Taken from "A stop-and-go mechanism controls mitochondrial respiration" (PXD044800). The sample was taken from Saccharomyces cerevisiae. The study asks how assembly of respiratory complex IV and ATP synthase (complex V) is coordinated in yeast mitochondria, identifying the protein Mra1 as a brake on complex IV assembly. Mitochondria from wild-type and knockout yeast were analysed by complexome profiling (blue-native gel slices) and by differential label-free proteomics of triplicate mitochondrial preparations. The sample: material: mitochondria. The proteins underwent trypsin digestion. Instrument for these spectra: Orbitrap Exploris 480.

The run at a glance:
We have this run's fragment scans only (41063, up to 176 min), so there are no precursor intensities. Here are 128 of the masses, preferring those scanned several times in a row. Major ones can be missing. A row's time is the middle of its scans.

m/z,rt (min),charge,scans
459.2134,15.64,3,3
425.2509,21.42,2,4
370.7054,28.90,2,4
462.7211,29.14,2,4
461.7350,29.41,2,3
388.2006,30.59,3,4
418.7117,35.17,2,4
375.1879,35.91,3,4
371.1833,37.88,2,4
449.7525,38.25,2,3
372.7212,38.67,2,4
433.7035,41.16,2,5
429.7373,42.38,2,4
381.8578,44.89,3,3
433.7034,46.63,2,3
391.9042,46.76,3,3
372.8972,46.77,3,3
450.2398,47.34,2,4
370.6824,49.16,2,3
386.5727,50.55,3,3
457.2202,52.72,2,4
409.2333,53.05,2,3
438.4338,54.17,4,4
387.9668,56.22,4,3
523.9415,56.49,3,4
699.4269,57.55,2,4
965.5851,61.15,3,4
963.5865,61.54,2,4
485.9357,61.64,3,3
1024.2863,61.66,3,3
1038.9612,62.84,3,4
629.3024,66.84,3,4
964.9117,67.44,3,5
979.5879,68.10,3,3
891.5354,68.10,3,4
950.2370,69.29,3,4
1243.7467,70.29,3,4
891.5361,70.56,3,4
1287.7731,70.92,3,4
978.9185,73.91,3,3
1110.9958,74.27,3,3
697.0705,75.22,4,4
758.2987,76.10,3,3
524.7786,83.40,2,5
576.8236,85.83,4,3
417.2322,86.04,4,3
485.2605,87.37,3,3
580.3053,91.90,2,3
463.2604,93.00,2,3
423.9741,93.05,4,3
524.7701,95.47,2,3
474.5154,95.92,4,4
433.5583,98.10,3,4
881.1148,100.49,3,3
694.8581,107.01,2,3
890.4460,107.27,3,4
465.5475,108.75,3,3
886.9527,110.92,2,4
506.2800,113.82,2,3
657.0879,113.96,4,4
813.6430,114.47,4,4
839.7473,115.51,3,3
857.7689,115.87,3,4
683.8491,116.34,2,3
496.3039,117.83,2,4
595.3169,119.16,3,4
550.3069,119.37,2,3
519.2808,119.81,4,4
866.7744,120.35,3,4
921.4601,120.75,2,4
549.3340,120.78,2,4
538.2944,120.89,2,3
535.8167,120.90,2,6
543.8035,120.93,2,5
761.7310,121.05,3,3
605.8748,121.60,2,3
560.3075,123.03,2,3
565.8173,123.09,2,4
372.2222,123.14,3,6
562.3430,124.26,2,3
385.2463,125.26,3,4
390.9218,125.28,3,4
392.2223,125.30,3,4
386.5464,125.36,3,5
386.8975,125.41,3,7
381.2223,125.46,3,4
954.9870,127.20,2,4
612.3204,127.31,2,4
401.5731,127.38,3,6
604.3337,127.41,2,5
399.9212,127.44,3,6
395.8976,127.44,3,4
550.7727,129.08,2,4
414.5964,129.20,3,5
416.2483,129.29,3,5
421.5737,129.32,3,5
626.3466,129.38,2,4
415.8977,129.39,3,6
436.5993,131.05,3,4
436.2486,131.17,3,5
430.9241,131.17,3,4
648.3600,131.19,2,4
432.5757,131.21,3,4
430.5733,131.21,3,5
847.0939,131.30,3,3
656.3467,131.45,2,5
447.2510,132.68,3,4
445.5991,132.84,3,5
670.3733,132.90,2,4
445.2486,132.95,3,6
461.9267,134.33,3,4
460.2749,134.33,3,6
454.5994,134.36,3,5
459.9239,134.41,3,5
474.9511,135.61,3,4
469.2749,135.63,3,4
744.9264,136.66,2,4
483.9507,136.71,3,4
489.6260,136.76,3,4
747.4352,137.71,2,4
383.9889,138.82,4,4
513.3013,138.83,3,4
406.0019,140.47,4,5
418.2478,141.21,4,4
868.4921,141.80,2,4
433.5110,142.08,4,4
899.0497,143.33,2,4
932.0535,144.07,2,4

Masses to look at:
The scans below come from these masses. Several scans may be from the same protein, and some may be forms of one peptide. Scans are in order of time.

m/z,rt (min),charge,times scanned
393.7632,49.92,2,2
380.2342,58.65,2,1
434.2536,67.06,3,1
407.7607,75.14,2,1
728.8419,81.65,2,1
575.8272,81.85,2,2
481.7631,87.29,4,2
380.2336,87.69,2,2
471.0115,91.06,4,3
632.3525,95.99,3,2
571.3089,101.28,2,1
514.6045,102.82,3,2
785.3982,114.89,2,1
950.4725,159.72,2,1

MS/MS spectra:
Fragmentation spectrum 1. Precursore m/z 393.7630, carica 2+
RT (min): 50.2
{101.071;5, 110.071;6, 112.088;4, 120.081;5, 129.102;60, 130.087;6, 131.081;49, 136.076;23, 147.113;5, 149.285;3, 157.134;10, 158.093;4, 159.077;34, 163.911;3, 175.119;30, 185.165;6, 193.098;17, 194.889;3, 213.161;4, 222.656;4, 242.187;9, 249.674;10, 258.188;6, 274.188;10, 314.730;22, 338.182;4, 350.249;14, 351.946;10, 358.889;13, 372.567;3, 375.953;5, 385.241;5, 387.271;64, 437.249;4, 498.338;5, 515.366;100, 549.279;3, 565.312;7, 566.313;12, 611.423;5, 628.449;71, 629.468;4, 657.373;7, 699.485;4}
Annotated peaks:
y1 175.119
y2 274.188
y3 387.271
y4 515.366
y4^2+ 258.188
y5 628.449
y5^2+ 314.730
y6 699.485
y6^2+ 350.249
b2 159.077
y1-NH3 158.093
y4-NH3 498.338
y4-NH3^2+ 249.674
y5-NH3 611.423
a2 131.081
int(LV-CO) 185.165
int(LV) 213.161
int(LK) 242.187
immonium R-NH3 112.088
Interpretation: SALKLVR 0.99

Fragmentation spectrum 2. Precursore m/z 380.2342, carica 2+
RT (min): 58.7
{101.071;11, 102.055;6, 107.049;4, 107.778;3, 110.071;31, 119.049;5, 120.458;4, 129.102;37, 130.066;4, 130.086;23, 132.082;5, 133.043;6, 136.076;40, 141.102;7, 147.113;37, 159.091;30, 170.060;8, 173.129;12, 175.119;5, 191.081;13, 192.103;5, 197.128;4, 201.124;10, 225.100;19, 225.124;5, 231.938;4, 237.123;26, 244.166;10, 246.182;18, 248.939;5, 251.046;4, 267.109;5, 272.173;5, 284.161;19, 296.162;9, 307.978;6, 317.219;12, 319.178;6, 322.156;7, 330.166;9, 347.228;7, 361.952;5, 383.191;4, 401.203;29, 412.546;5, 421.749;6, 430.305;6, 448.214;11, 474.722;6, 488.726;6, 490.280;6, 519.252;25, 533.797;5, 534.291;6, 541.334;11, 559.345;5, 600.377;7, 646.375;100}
Annotated peaks:
y1 147.113
y2 246.182
y3 317.219
y4 430.305
y5 559.345
y6 646.375
b2 201.124
b3 330.166
y1-H2O 129.102
y1-NH3 130.086
y5-H2O 541.334
a2 173.129
int(ST(fo)LA) 401.203
Interpretation: IST(fo)LAVK 0.90

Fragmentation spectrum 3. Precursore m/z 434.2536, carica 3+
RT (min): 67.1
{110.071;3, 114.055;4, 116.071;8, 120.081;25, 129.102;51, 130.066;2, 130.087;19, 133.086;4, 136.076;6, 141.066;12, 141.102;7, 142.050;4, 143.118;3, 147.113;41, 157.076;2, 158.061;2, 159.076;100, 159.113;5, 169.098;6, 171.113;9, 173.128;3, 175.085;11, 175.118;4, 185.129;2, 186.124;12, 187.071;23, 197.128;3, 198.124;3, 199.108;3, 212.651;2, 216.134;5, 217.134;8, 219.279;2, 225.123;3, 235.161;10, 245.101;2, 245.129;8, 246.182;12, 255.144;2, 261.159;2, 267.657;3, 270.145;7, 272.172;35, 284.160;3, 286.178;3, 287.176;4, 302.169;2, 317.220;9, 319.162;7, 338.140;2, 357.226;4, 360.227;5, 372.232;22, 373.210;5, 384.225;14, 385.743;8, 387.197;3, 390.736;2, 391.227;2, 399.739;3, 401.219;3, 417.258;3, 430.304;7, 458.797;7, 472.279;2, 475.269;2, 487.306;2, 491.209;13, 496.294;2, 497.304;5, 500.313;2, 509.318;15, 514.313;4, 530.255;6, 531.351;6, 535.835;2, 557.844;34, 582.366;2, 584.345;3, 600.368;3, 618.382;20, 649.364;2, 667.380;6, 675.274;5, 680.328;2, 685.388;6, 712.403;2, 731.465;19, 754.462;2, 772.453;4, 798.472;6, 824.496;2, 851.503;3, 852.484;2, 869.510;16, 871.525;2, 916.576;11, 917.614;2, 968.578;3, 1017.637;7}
Relative to scan 2, the neutral mass is about 541.29 Da heavier. Recurring here: scan 2's y1, y2, y3 and y4.
Annotated peaks:
y1 147.113
y2 246.182
y3 317.220
y3^2+ 159.113
y4 430.304
y5 531.351
y6 618.382
y7 731.465
y8 916.576
y8^2+ 458.797
y9 1017.637
y9^2+ 509.318
y10^2+ 557.844
y10^3+ 372.232
b2 187.071
y1-H2O 129.102
y1-NH3 130.087
y6-H2O 600.368
y9-H2O^2+ 500.313
a2 159.076
int(AP-CO) 141.102
int(AV-CO) 143.118
int(AP) 169.098
int(AV) 171.113
int(LA) 185.129
int(PT) 199.108
int(APT) 270.145
int(IST-H2O) 284.160
int(TLA) 286.178
int(IST) 302.169
int(STLA) 373.210
int(PTK(cam)) 384.225
int(PTK(cam)IS) 584.345
int(PTK(cam)IST) 685.388
Interpretation: DAPTK(cam)ISTLAVK 0.90

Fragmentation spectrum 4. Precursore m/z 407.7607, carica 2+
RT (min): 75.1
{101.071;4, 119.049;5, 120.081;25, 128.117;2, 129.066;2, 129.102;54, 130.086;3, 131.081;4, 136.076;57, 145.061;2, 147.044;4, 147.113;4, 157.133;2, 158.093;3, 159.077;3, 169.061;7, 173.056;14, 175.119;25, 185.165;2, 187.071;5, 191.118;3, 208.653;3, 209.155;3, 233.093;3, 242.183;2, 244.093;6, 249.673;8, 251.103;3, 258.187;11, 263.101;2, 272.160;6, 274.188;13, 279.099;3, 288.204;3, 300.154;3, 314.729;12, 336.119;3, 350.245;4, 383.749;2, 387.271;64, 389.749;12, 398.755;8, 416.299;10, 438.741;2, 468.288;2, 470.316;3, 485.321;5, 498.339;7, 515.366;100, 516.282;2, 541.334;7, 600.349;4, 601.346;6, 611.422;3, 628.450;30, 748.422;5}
Compared with scan 1, the neutral mass is about 28.00 Da heavier. Recurring here: scan 1's y1, y2, y3, y4, y4^2+, y5, y5^2+ and y6^2+. Moved by the same mass: scan 1's b2 to 187.071.
Annotated peaks:
y1 175.119
y2 274.188
y3 387.271
y4 515.366
y4^2+ 258.187
y5 628.450
y5^2+ 314.729
y6^2+ 350.245
b2 187.071
b3 300.154
b5 541.334
y1-NH3 158.093
y4-NH3 498.339
y4-NH3^2+ 249.673
y5-NH3 611.422
b2-H2O 169.061
a2 159.077
a3 272.160
prec-H2O^2+ 398.755
Interpretation: (fo)-SALKLVR 0.85; S(fo)ALKLVR 0.05

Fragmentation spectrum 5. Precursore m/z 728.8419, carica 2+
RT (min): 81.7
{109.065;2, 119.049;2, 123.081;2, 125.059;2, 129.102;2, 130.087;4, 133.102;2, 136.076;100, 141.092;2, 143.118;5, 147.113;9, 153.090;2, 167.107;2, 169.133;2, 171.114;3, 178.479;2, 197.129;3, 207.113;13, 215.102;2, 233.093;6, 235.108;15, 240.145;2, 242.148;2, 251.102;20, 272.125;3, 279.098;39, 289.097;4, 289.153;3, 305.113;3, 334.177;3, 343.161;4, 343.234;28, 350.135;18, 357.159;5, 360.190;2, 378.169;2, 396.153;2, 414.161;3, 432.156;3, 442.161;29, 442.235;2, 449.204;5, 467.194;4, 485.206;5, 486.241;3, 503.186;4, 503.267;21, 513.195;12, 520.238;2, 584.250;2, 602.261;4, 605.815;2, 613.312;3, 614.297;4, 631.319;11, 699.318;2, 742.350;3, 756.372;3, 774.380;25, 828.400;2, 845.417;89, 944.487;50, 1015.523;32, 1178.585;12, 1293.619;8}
Annotated peaks:
y1 147.113
y3 343.234
y4 503.267
y5 631.319
y6 774.380
y7 845.417
y8 944.487
y9 1015.523
y10 1178.585
y11 1293.619
b2 279.098
b3 442.161
b4 513.195
y1-H2O 129.102
y1-NH3 130.087
y4-NH3 486.241
y5-NH3 614.297
y6-H2O 756.372
a2 251.102
a4 485.206
int(AV-CO) 143.118
int(PV-CO) 169.133
int(AV) 171.114
int(PV) 197.129
int(YA-CO) 207.113
int(AE(me)) 215.102
int(YA) 235.108
int(AVA) 242.148
int(E(me)Q) 272.125
int(QC(cam)) 289.097
int(YAV) 334.177
int(AE(me)Q) 343.161
int(DYA) 350.135
int(C(cam)PV) 357.159
int(E(me)QC(cam)) 432.156
int(DYAV) 449.204
immonium Y 136.076
Interpretation: YDYAVAE(me)QC(cam)PVK 0.90

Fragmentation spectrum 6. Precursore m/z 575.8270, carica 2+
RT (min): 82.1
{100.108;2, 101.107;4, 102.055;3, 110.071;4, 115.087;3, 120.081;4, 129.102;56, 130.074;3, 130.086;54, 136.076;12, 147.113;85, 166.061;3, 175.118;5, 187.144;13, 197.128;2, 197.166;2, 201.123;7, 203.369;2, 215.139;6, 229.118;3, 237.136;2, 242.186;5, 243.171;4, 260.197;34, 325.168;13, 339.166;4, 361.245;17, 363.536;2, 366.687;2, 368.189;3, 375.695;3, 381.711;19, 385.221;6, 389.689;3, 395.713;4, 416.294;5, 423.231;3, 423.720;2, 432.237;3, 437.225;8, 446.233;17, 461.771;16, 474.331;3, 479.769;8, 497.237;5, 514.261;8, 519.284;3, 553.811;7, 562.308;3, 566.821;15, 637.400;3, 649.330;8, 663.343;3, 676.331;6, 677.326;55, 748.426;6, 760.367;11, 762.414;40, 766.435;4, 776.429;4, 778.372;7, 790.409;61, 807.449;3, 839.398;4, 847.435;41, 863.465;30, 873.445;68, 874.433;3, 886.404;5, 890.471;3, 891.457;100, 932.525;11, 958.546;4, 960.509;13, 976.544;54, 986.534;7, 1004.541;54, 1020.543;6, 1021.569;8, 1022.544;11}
Annotated peaks:
y1 147.113
y2 260.197
y3 361.245
y4 474.331
y6 766.435
y7^2+ 461.771
y8^2+ 519.284
b2 229.118
b3 385.221
b4 514.261
b5 677.326
b5^2+ 339.166
b6 790.409
b7 891.457
b7^2+ 446.233
b8 1004.541
y1-H2O 129.102
y1-NH3 130.086
y2-H2O 242.186
y2-NH3 243.171
y6-H2O 748.426
y8-NH3 1020.543
b3-NH3 368.189
b4-NH3 497.237
b7-H2O 873.445
b7-NH3 874.433
b7-H2O^2+ 437.225
b8-H2O 986.534
a2 201.123
a5 649.330
a6 762.414
a7 863.465
a8 976.544
prec-H2O^2+ 566.821
int(IT-CO) 187.144
int(IT-H2O) 197.128
int(IT) 215.139
immonium K 101.107
immonium E 102.055
immonium Y 136.076
Interpretation: LDREYITLK 0.99

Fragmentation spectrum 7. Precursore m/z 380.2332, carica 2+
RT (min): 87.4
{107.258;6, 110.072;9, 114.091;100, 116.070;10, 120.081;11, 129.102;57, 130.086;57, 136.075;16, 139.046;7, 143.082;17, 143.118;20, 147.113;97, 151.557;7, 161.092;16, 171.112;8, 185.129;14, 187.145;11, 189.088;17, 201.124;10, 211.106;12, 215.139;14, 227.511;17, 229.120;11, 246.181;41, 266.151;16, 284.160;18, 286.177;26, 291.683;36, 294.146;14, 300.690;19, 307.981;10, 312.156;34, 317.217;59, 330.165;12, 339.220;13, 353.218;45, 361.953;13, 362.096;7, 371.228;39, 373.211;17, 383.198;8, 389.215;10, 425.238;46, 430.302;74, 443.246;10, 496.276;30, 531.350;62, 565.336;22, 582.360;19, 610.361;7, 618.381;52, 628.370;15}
Same precursor as scan 2, but 29 min later. A modification may sit on another residue here, which would move the fragments between the two sites. The peaks in common include that scan's b3, y1, y2, y3 and y4.
Annotated peaks:
y1 147.113
y2 246.181
y3 317.217
y4 430.302
y5 531.350
y6 618.381
b2 229.120
b3 330.165
b4 443.246
y1-H2O 129.102
y1-NH3 130.086
y6-H2O^2+ 300.690
b2-H2O 211.106
b3-H2O 312.156
b4-H2O 425.238
b5-H2O 496.276
a1 114.091
a2 201.124
prec-H2O^2+ 371.228
int(AV-CO) 143.118
int(ST-CO) 161.092
int(AV) 171.112
int(LA) 185.129
int(TL-CO) 187.145
int(ST) 189.088
int(TL) 215.139
int(TLA) 286.177
Interpretation: (fo)-ISTLAVK 0.90

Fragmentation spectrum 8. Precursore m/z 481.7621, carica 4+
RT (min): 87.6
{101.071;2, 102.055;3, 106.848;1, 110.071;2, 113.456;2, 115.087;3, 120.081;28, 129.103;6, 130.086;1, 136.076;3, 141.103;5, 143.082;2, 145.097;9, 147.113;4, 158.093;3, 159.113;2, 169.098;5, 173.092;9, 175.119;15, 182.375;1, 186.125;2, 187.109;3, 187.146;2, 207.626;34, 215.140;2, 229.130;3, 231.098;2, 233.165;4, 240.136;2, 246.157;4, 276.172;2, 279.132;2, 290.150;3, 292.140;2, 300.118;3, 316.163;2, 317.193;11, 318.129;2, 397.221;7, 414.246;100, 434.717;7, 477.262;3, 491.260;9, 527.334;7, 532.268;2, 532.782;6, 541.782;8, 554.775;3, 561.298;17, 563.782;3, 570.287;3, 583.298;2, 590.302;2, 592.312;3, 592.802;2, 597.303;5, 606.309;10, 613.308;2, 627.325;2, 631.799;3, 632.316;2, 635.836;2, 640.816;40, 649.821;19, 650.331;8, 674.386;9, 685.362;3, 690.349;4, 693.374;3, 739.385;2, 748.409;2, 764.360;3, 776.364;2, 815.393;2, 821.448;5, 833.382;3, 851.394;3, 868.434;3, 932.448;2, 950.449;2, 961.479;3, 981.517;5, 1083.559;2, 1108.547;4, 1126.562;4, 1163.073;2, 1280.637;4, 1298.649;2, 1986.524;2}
Annotated peaks:
y1 175.119
y2 246.157
y3 317.193
y4 414.246
y4^2+ 207.626
y5 527.334
b2 173.092
b6 739.385
b7 868.434
b7^2+ 434.717
b7^3+ 290.150
b8 981.517
b8^2+ 491.260
b9^2+ 541.782
b10^2+ 606.309
b11 1298.649
b11^2+ 649.821
y1-NH3 158.093
y2-NH3 229.130
y4-NH3 397.221
b7-NH3 851.394
b9-H2O^2+ 532.782
b10-H2O^2+ 597.303
b11-H2O 1280.637
b11-H2O^2+ 640.816
b12-H2O^2+ 690.349
a2 145.097
prec-H2O^4+ 477.262
int(AA-CO) 115.087
int(PA-CO) 141.103
int(AA) 143.082
int(SV-CO) 159.113
int(PA) 169.098
int(SV) 187.109
int(LT-CO) 187.146
int(LT) 215.140
int(TE) 231.098
int(PAA) 240.136
int(TES-H2O) 300.118
int(TES) 318.129
immonium E 102.055
immonium H 110.071
immonium F 120.081
Interpretation: TAFK(cam)PHELTESVLPAAR 0.45; TAFKPH(cam)ELTESVLPAAR 0.25; something else 0.30

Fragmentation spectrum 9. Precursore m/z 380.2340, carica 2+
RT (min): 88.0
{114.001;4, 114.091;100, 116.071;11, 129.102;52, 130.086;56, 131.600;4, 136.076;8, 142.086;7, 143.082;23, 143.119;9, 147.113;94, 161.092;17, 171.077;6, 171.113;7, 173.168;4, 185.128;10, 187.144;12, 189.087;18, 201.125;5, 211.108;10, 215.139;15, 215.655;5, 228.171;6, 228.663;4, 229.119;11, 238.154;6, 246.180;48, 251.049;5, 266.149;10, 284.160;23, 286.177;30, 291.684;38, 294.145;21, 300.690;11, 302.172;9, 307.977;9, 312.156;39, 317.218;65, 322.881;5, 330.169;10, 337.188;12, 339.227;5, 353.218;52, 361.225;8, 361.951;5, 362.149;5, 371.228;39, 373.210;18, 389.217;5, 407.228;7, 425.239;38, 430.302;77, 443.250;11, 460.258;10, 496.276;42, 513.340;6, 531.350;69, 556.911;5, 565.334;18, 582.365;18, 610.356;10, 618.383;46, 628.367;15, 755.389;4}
Same precursor as scan 2, but 29 min later. A modification may sit on another residue here, which would move the fragments between the two sites. Recurring here: that scan's b3, y1, y2, y3 and y4.
Annotated peaks:
y1 147.113
y2 246.180
y3 317.218
y4 430.302
y4^2+ 215.655
y5 531.350
y6 618.383
b1 142.086
b2 229.119
b3 330.169
b4 443.250
y1-H2O 129.102
y1-NH3 130.086
y2-H2O 228.171
y5-H2O 513.340
y6-H2O^2+ 300.690
b2-H2O 211.108
b3-H2O 312.156
b4-H2O 425.239
b5-H2O 496.276
a1 114.091
a2 201.125
a3 302.172
prec-H2O^2+ 371.228
int(AV-CO) 143.119
int(ST-CO) 161.092
int(ST-H2O) 171.077
int(AV) 171.113
int(LA) 185.128
int(TL-CO) 187.144
int(ST) 189.087
int(TL) 215.139
int(TLA) 286.177
int(STLA) 373.210
Interpretation: (fo)-ISTLAVK 0.90

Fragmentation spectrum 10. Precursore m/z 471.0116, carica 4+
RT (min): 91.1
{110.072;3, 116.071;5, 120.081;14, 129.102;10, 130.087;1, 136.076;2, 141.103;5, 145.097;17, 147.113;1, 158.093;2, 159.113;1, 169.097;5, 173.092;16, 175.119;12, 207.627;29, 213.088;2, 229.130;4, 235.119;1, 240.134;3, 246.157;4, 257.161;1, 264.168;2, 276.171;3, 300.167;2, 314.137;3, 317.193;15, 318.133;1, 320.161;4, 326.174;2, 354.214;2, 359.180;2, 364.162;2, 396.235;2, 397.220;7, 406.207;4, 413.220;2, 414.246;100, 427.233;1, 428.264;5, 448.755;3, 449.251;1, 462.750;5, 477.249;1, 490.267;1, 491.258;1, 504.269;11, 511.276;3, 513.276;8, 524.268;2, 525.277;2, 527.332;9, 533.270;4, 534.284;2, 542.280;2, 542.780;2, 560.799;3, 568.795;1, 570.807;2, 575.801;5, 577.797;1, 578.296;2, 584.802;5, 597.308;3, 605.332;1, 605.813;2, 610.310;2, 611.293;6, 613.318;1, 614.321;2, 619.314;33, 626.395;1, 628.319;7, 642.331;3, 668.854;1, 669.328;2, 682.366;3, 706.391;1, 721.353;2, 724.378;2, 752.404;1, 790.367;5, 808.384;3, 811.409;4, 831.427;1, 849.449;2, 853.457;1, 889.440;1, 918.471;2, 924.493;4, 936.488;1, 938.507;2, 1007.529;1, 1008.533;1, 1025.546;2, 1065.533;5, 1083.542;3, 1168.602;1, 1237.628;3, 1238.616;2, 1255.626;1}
Annotated peaks:
y1 175.119
y2 246.157
y3 317.193
y4 414.246
y4^2+ 207.627
y5 527.332
y5^2+ 264.168
y6 626.395
y12^2+ 668.854
b2 173.092
b3 320.161
b6 682.366
b7 811.409
b7^2+ 406.207
b8 924.493
b8^2+ 462.750
b9 1025.546
b9^2+ 513.276
b10 1168.602
b10^2+ 584.802
b11 1255.626
b11^2+ 628.319
y1-NH3 158.093
y2-NH3 229.130
y3-NH3 300.167
y4-H2O 396.235
y4-NH3 397.220
b9-H2O 1007.529
b9-H2O^2+ 504.269
b10-H2O^2+ 575.801
b11-H2O 1237.628
b11-NH3 1238.616
b11-H2O^2+ 619.314
a2 145.097
int(PA-CO) 141.103
int(PA) 169.097
int(PH) 235.119
int(PAA) 240.134
int(FK) 276.171
int(PHE) 364.162
int(PHELT) 578.296
int(PHELTE(me)) 721.353
immonium H 110.072
immonium F 120.081
b9-H2O isotope 1008.533
Interpretation: TAFKPHELTE(me)SVLPAAR 0.90

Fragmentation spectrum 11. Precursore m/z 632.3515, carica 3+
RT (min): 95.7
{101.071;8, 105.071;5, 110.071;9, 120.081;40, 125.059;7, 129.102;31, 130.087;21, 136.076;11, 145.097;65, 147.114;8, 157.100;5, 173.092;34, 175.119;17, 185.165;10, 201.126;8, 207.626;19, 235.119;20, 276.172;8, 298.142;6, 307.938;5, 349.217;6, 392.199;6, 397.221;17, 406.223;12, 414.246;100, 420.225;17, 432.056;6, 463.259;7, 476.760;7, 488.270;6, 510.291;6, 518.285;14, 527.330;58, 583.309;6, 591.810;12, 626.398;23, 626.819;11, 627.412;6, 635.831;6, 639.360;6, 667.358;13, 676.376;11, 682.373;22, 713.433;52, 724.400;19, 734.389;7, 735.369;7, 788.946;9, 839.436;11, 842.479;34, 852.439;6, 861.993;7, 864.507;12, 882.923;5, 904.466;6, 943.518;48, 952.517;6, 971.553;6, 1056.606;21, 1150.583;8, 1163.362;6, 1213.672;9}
Annotated peaks:
y1 175.119
y4 414.246
y4^2+ 207.626
y5 527.330
y6 626.398
y7 713.433
y8 842.479
y9 943.518
y10 1056.606
y15^2+ 861.993
b2 173.092
b7 839.436
b7^2+ 420.225
b8 952.517
b8^2+ 476.760
b10^2+ 591.810
y4-NH3 397.221
y9-H2O^2+ 463.259
b9-H2O^2+ 518.285
b11-NH3^2+ 626.819
a2 145.097
int(PH) 235.119
immonium H 110.071
immonium F 120.081
Interpretation: TAFK(me)PHE(me)LTESVLPAAR 0.40; something else 0.60

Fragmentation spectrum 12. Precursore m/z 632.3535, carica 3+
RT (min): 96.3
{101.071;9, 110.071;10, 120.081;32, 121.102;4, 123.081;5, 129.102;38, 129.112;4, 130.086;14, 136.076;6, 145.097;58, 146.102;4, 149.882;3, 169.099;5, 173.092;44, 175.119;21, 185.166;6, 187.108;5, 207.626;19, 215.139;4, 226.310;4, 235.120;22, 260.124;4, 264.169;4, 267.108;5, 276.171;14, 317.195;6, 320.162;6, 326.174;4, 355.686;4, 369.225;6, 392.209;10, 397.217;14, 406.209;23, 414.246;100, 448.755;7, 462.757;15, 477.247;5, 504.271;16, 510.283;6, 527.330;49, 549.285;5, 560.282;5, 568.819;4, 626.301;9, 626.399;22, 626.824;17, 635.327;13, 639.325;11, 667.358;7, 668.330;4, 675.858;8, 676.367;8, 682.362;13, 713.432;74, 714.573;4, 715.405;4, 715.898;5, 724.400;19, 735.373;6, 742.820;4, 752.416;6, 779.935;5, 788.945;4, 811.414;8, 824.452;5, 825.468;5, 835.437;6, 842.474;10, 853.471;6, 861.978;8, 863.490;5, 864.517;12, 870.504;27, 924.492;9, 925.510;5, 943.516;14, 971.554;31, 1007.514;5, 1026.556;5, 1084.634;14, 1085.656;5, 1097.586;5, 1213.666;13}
Annotated peaks: no assignments
Interpretation: none found

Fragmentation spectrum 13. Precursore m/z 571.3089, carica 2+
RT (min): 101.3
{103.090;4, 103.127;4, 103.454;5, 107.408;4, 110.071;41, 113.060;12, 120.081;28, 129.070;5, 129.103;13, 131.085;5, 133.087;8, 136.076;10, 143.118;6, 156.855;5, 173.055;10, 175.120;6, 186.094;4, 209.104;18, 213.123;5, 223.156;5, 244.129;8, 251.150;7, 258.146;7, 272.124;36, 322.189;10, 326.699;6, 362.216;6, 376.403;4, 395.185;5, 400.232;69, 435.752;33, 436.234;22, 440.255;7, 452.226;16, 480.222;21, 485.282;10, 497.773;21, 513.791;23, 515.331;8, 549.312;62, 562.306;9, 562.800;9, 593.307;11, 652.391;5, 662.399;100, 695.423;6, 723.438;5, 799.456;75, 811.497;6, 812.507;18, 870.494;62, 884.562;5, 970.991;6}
Annotated peaks:
y2 322.189
y3 436.234
y4 549.312
y5 662.399
y6 799.456
y6^2+ 400.232
y7 870.494
y7^2+ 435.752
y8^2+ 485.282
y9^2+ 513.791
b2 173.055
b3 272.124
b5 480.222
b6 593.307
a3 244.129
a5 452.226
prec-H2O^2+ 562.306
prec-NH3^2+ 562.800
int(AH) 209.104
int(HL-CO) 223.156
int(HL) 251.150
immonium H 110.071
immonium F 120.081
Interpretation: DGVAHLLNRF 0.99

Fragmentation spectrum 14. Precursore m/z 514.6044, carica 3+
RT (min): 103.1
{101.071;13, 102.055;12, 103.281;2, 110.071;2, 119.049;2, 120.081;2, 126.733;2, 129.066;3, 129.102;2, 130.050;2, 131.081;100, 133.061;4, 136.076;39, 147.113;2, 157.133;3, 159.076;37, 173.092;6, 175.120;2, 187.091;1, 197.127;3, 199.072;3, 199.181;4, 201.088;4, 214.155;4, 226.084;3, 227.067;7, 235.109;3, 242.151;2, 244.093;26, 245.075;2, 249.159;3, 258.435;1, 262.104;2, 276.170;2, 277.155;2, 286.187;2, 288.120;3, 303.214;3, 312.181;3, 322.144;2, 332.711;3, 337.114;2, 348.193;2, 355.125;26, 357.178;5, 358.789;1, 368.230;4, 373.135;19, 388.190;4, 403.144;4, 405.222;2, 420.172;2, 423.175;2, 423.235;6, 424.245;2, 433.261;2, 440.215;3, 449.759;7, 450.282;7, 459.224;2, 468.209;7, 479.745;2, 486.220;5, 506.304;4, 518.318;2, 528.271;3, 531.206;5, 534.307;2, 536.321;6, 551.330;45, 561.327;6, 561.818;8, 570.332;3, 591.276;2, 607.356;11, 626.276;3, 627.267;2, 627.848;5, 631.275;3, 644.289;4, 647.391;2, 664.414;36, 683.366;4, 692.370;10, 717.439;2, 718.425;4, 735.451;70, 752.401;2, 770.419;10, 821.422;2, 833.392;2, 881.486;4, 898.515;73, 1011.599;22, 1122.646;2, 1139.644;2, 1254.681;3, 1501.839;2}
Annotated peaks:
y1 147.113
y2 303.214
y3 450.282
y4 551.330
y4^2+ 276.170
y5 664.414
y5^2+ 332.711
y6 735.451
y6^2+ 368.230
y7 898.515
y7^2+ 449.759
y8 1011.599
y8^2+ 506.304
y9^2+ 570.332
y10 1254.681
y10^2+ 627.848
y11^2+ 692.370
b2 159.076
b3 288.120
b4 403.144
b5 531.206
b6 644.289
y1-H2O 129.102
y2-NH3 286.187
y4-NH3 534.307
y5-NH3 647.391
y6-H2O 717.439
y6-NH3 718.425
y7-NH3 881.486
y9-H2O^2+ 561.327
y9-NH3^2+ 561.818
y11-H2O^2+ 683.366
b6-H2O 626.276
b6-NH3 627.267
a2 131.081
int(AE-CO) 173.092
int(AE) 201.088
int(QL-CO) 214.155
int(ED-H2O) 227.067
int(YA) 235.109
int(QL) 242.151
int(DQ) 244.093
int(ED) 245.075
int(LY-CO) 249.159
int(LY) 277.155
int(LYA) 348.193
int(EDQ-H2O) 355.125
int(DQL) 357.178
int(EDQ) 373.135
int(TFR) 405.222
int(EDQL) 486.220
immonium Q 101.071
immonium E 102.055
immonium F 120.081
immonium Y 136.076
Interpretation: SAEDQLYAITFRK 0.99

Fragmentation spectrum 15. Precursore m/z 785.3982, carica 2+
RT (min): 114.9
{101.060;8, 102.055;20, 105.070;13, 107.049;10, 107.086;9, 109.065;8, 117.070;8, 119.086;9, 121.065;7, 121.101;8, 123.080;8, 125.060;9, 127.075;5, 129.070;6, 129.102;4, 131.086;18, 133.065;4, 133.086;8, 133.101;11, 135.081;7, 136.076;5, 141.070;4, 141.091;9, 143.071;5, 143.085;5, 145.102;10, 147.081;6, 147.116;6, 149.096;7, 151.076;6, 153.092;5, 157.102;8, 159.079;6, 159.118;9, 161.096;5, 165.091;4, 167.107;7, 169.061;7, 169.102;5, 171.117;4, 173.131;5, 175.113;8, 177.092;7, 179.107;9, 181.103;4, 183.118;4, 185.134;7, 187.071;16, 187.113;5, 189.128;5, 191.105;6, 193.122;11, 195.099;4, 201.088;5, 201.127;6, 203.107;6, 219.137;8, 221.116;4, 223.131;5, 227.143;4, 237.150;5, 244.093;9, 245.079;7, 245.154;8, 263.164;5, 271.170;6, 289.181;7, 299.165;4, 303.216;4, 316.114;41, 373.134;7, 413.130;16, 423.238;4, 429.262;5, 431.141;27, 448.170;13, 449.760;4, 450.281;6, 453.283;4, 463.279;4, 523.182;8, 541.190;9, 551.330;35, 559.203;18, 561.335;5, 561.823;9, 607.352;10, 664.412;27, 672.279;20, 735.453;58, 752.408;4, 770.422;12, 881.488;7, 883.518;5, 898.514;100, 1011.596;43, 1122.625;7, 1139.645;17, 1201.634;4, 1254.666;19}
Relative to scan 14, this peptide measures about 27.99 Da heavier. Shared peaks include that scan's y3, y4, y5, y6, y7, y7^2+, y8 and y10. Shifted by that mass: that scan's b2 to 187.071, b3 to 316.114, b4 to 431.141, b5 to 559.203, b6 to 672.279.
Annotated peaks:
y2 303.216
y3 450.281
y4 551.330
y5 664.412
y6 735.453
y7 898.514
y7^2+ 449.760
y8 1011.596
y9 1139.645
y10 1254.666
b2 187.071
b3 316.114
b4 431.141
b5 559.203
b6 672.279
y1-H2O 129.102
y7-NH3 881.488
y9-NH3 1122.625
y9-H2O^2+ 561.335
y9-NH3^2+ 561.823
b2-H2O 169.061
b4-H2O 413.130
b5-H2O 541.190
a2 159.079
int(AE) 201.088
int(DQ) 244.093
int(ED) 245.079
int(EDQ) 373.134
immonium E 102.055
immonium Y 136.076
Interpretation: (fo)-SAEDQLYAITFRK 0.85; something else 0.15

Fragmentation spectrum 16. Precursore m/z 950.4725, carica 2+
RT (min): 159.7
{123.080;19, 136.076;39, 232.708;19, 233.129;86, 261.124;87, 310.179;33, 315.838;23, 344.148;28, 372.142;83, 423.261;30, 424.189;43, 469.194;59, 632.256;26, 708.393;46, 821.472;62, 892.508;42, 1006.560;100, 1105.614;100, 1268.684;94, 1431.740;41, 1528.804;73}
Annotated peaks:
y2 310.179
y3 423.261
y6 708.393
y7 821.472
y8 892.508
y9 1006.560
y10 1105.614
y11 1268.684
y12 1431.740
y13 1528.804
b3 372.142
b4 469.194
b5 632.256
a3 344.148
int(PY-CO) 233.129
int(PY) 261.124
int(PYY) 424.189
immonium Y 136.076
Interpretation: (fo)-DDLPYYVNALADVLYK 0.90

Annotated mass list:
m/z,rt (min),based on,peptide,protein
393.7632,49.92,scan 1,SALKLVR,QCR2
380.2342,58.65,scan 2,IST(fo)LAVK,QCR2
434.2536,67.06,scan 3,DAPTK(cam)ISTLAVK,QCR2
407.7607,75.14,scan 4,(fo)-SALKLVR (site uncertain),QCR2
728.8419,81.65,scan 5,YDYAVAE(me)QC(cam)PVK,QCR2
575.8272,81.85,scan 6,LDREYITLK,QCR2
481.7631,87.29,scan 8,TAFK(cam)PHELTESVLPAAR (only a guess),"QCR2, if the peptide is right"
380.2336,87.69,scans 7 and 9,(fo)-ISTLAVK,QCR2
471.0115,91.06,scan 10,TAFKPHELTE(me)SVLPAAR,QCR2
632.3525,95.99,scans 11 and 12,TAFK(me)PHE(me)LTESVLPAAR (only a guess),"QCR2, if the peptide is right"
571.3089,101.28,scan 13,DGVAHLLNRF,QCR2
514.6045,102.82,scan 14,SAEDQLYAITFRK,QCR2
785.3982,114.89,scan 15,(fo)-SAEDQLYAITFRK,QCR2
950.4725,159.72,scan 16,(fo)-DDLPYYVNALADVLYK,QCR2

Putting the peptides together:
- Scans 1, 2, 3, 4, 5, 6, 7, 9, 10, 13, 14, 15 and 16: 9 peptides of Cytochrome b-c1 complex subunit 2, mitochondrial (QCR2, P07257). These scans cover residues 23-34, 45-54, 63-69, 82-90 and 96-153 of its 368 residues. Scans 8 and 11 may belong here too.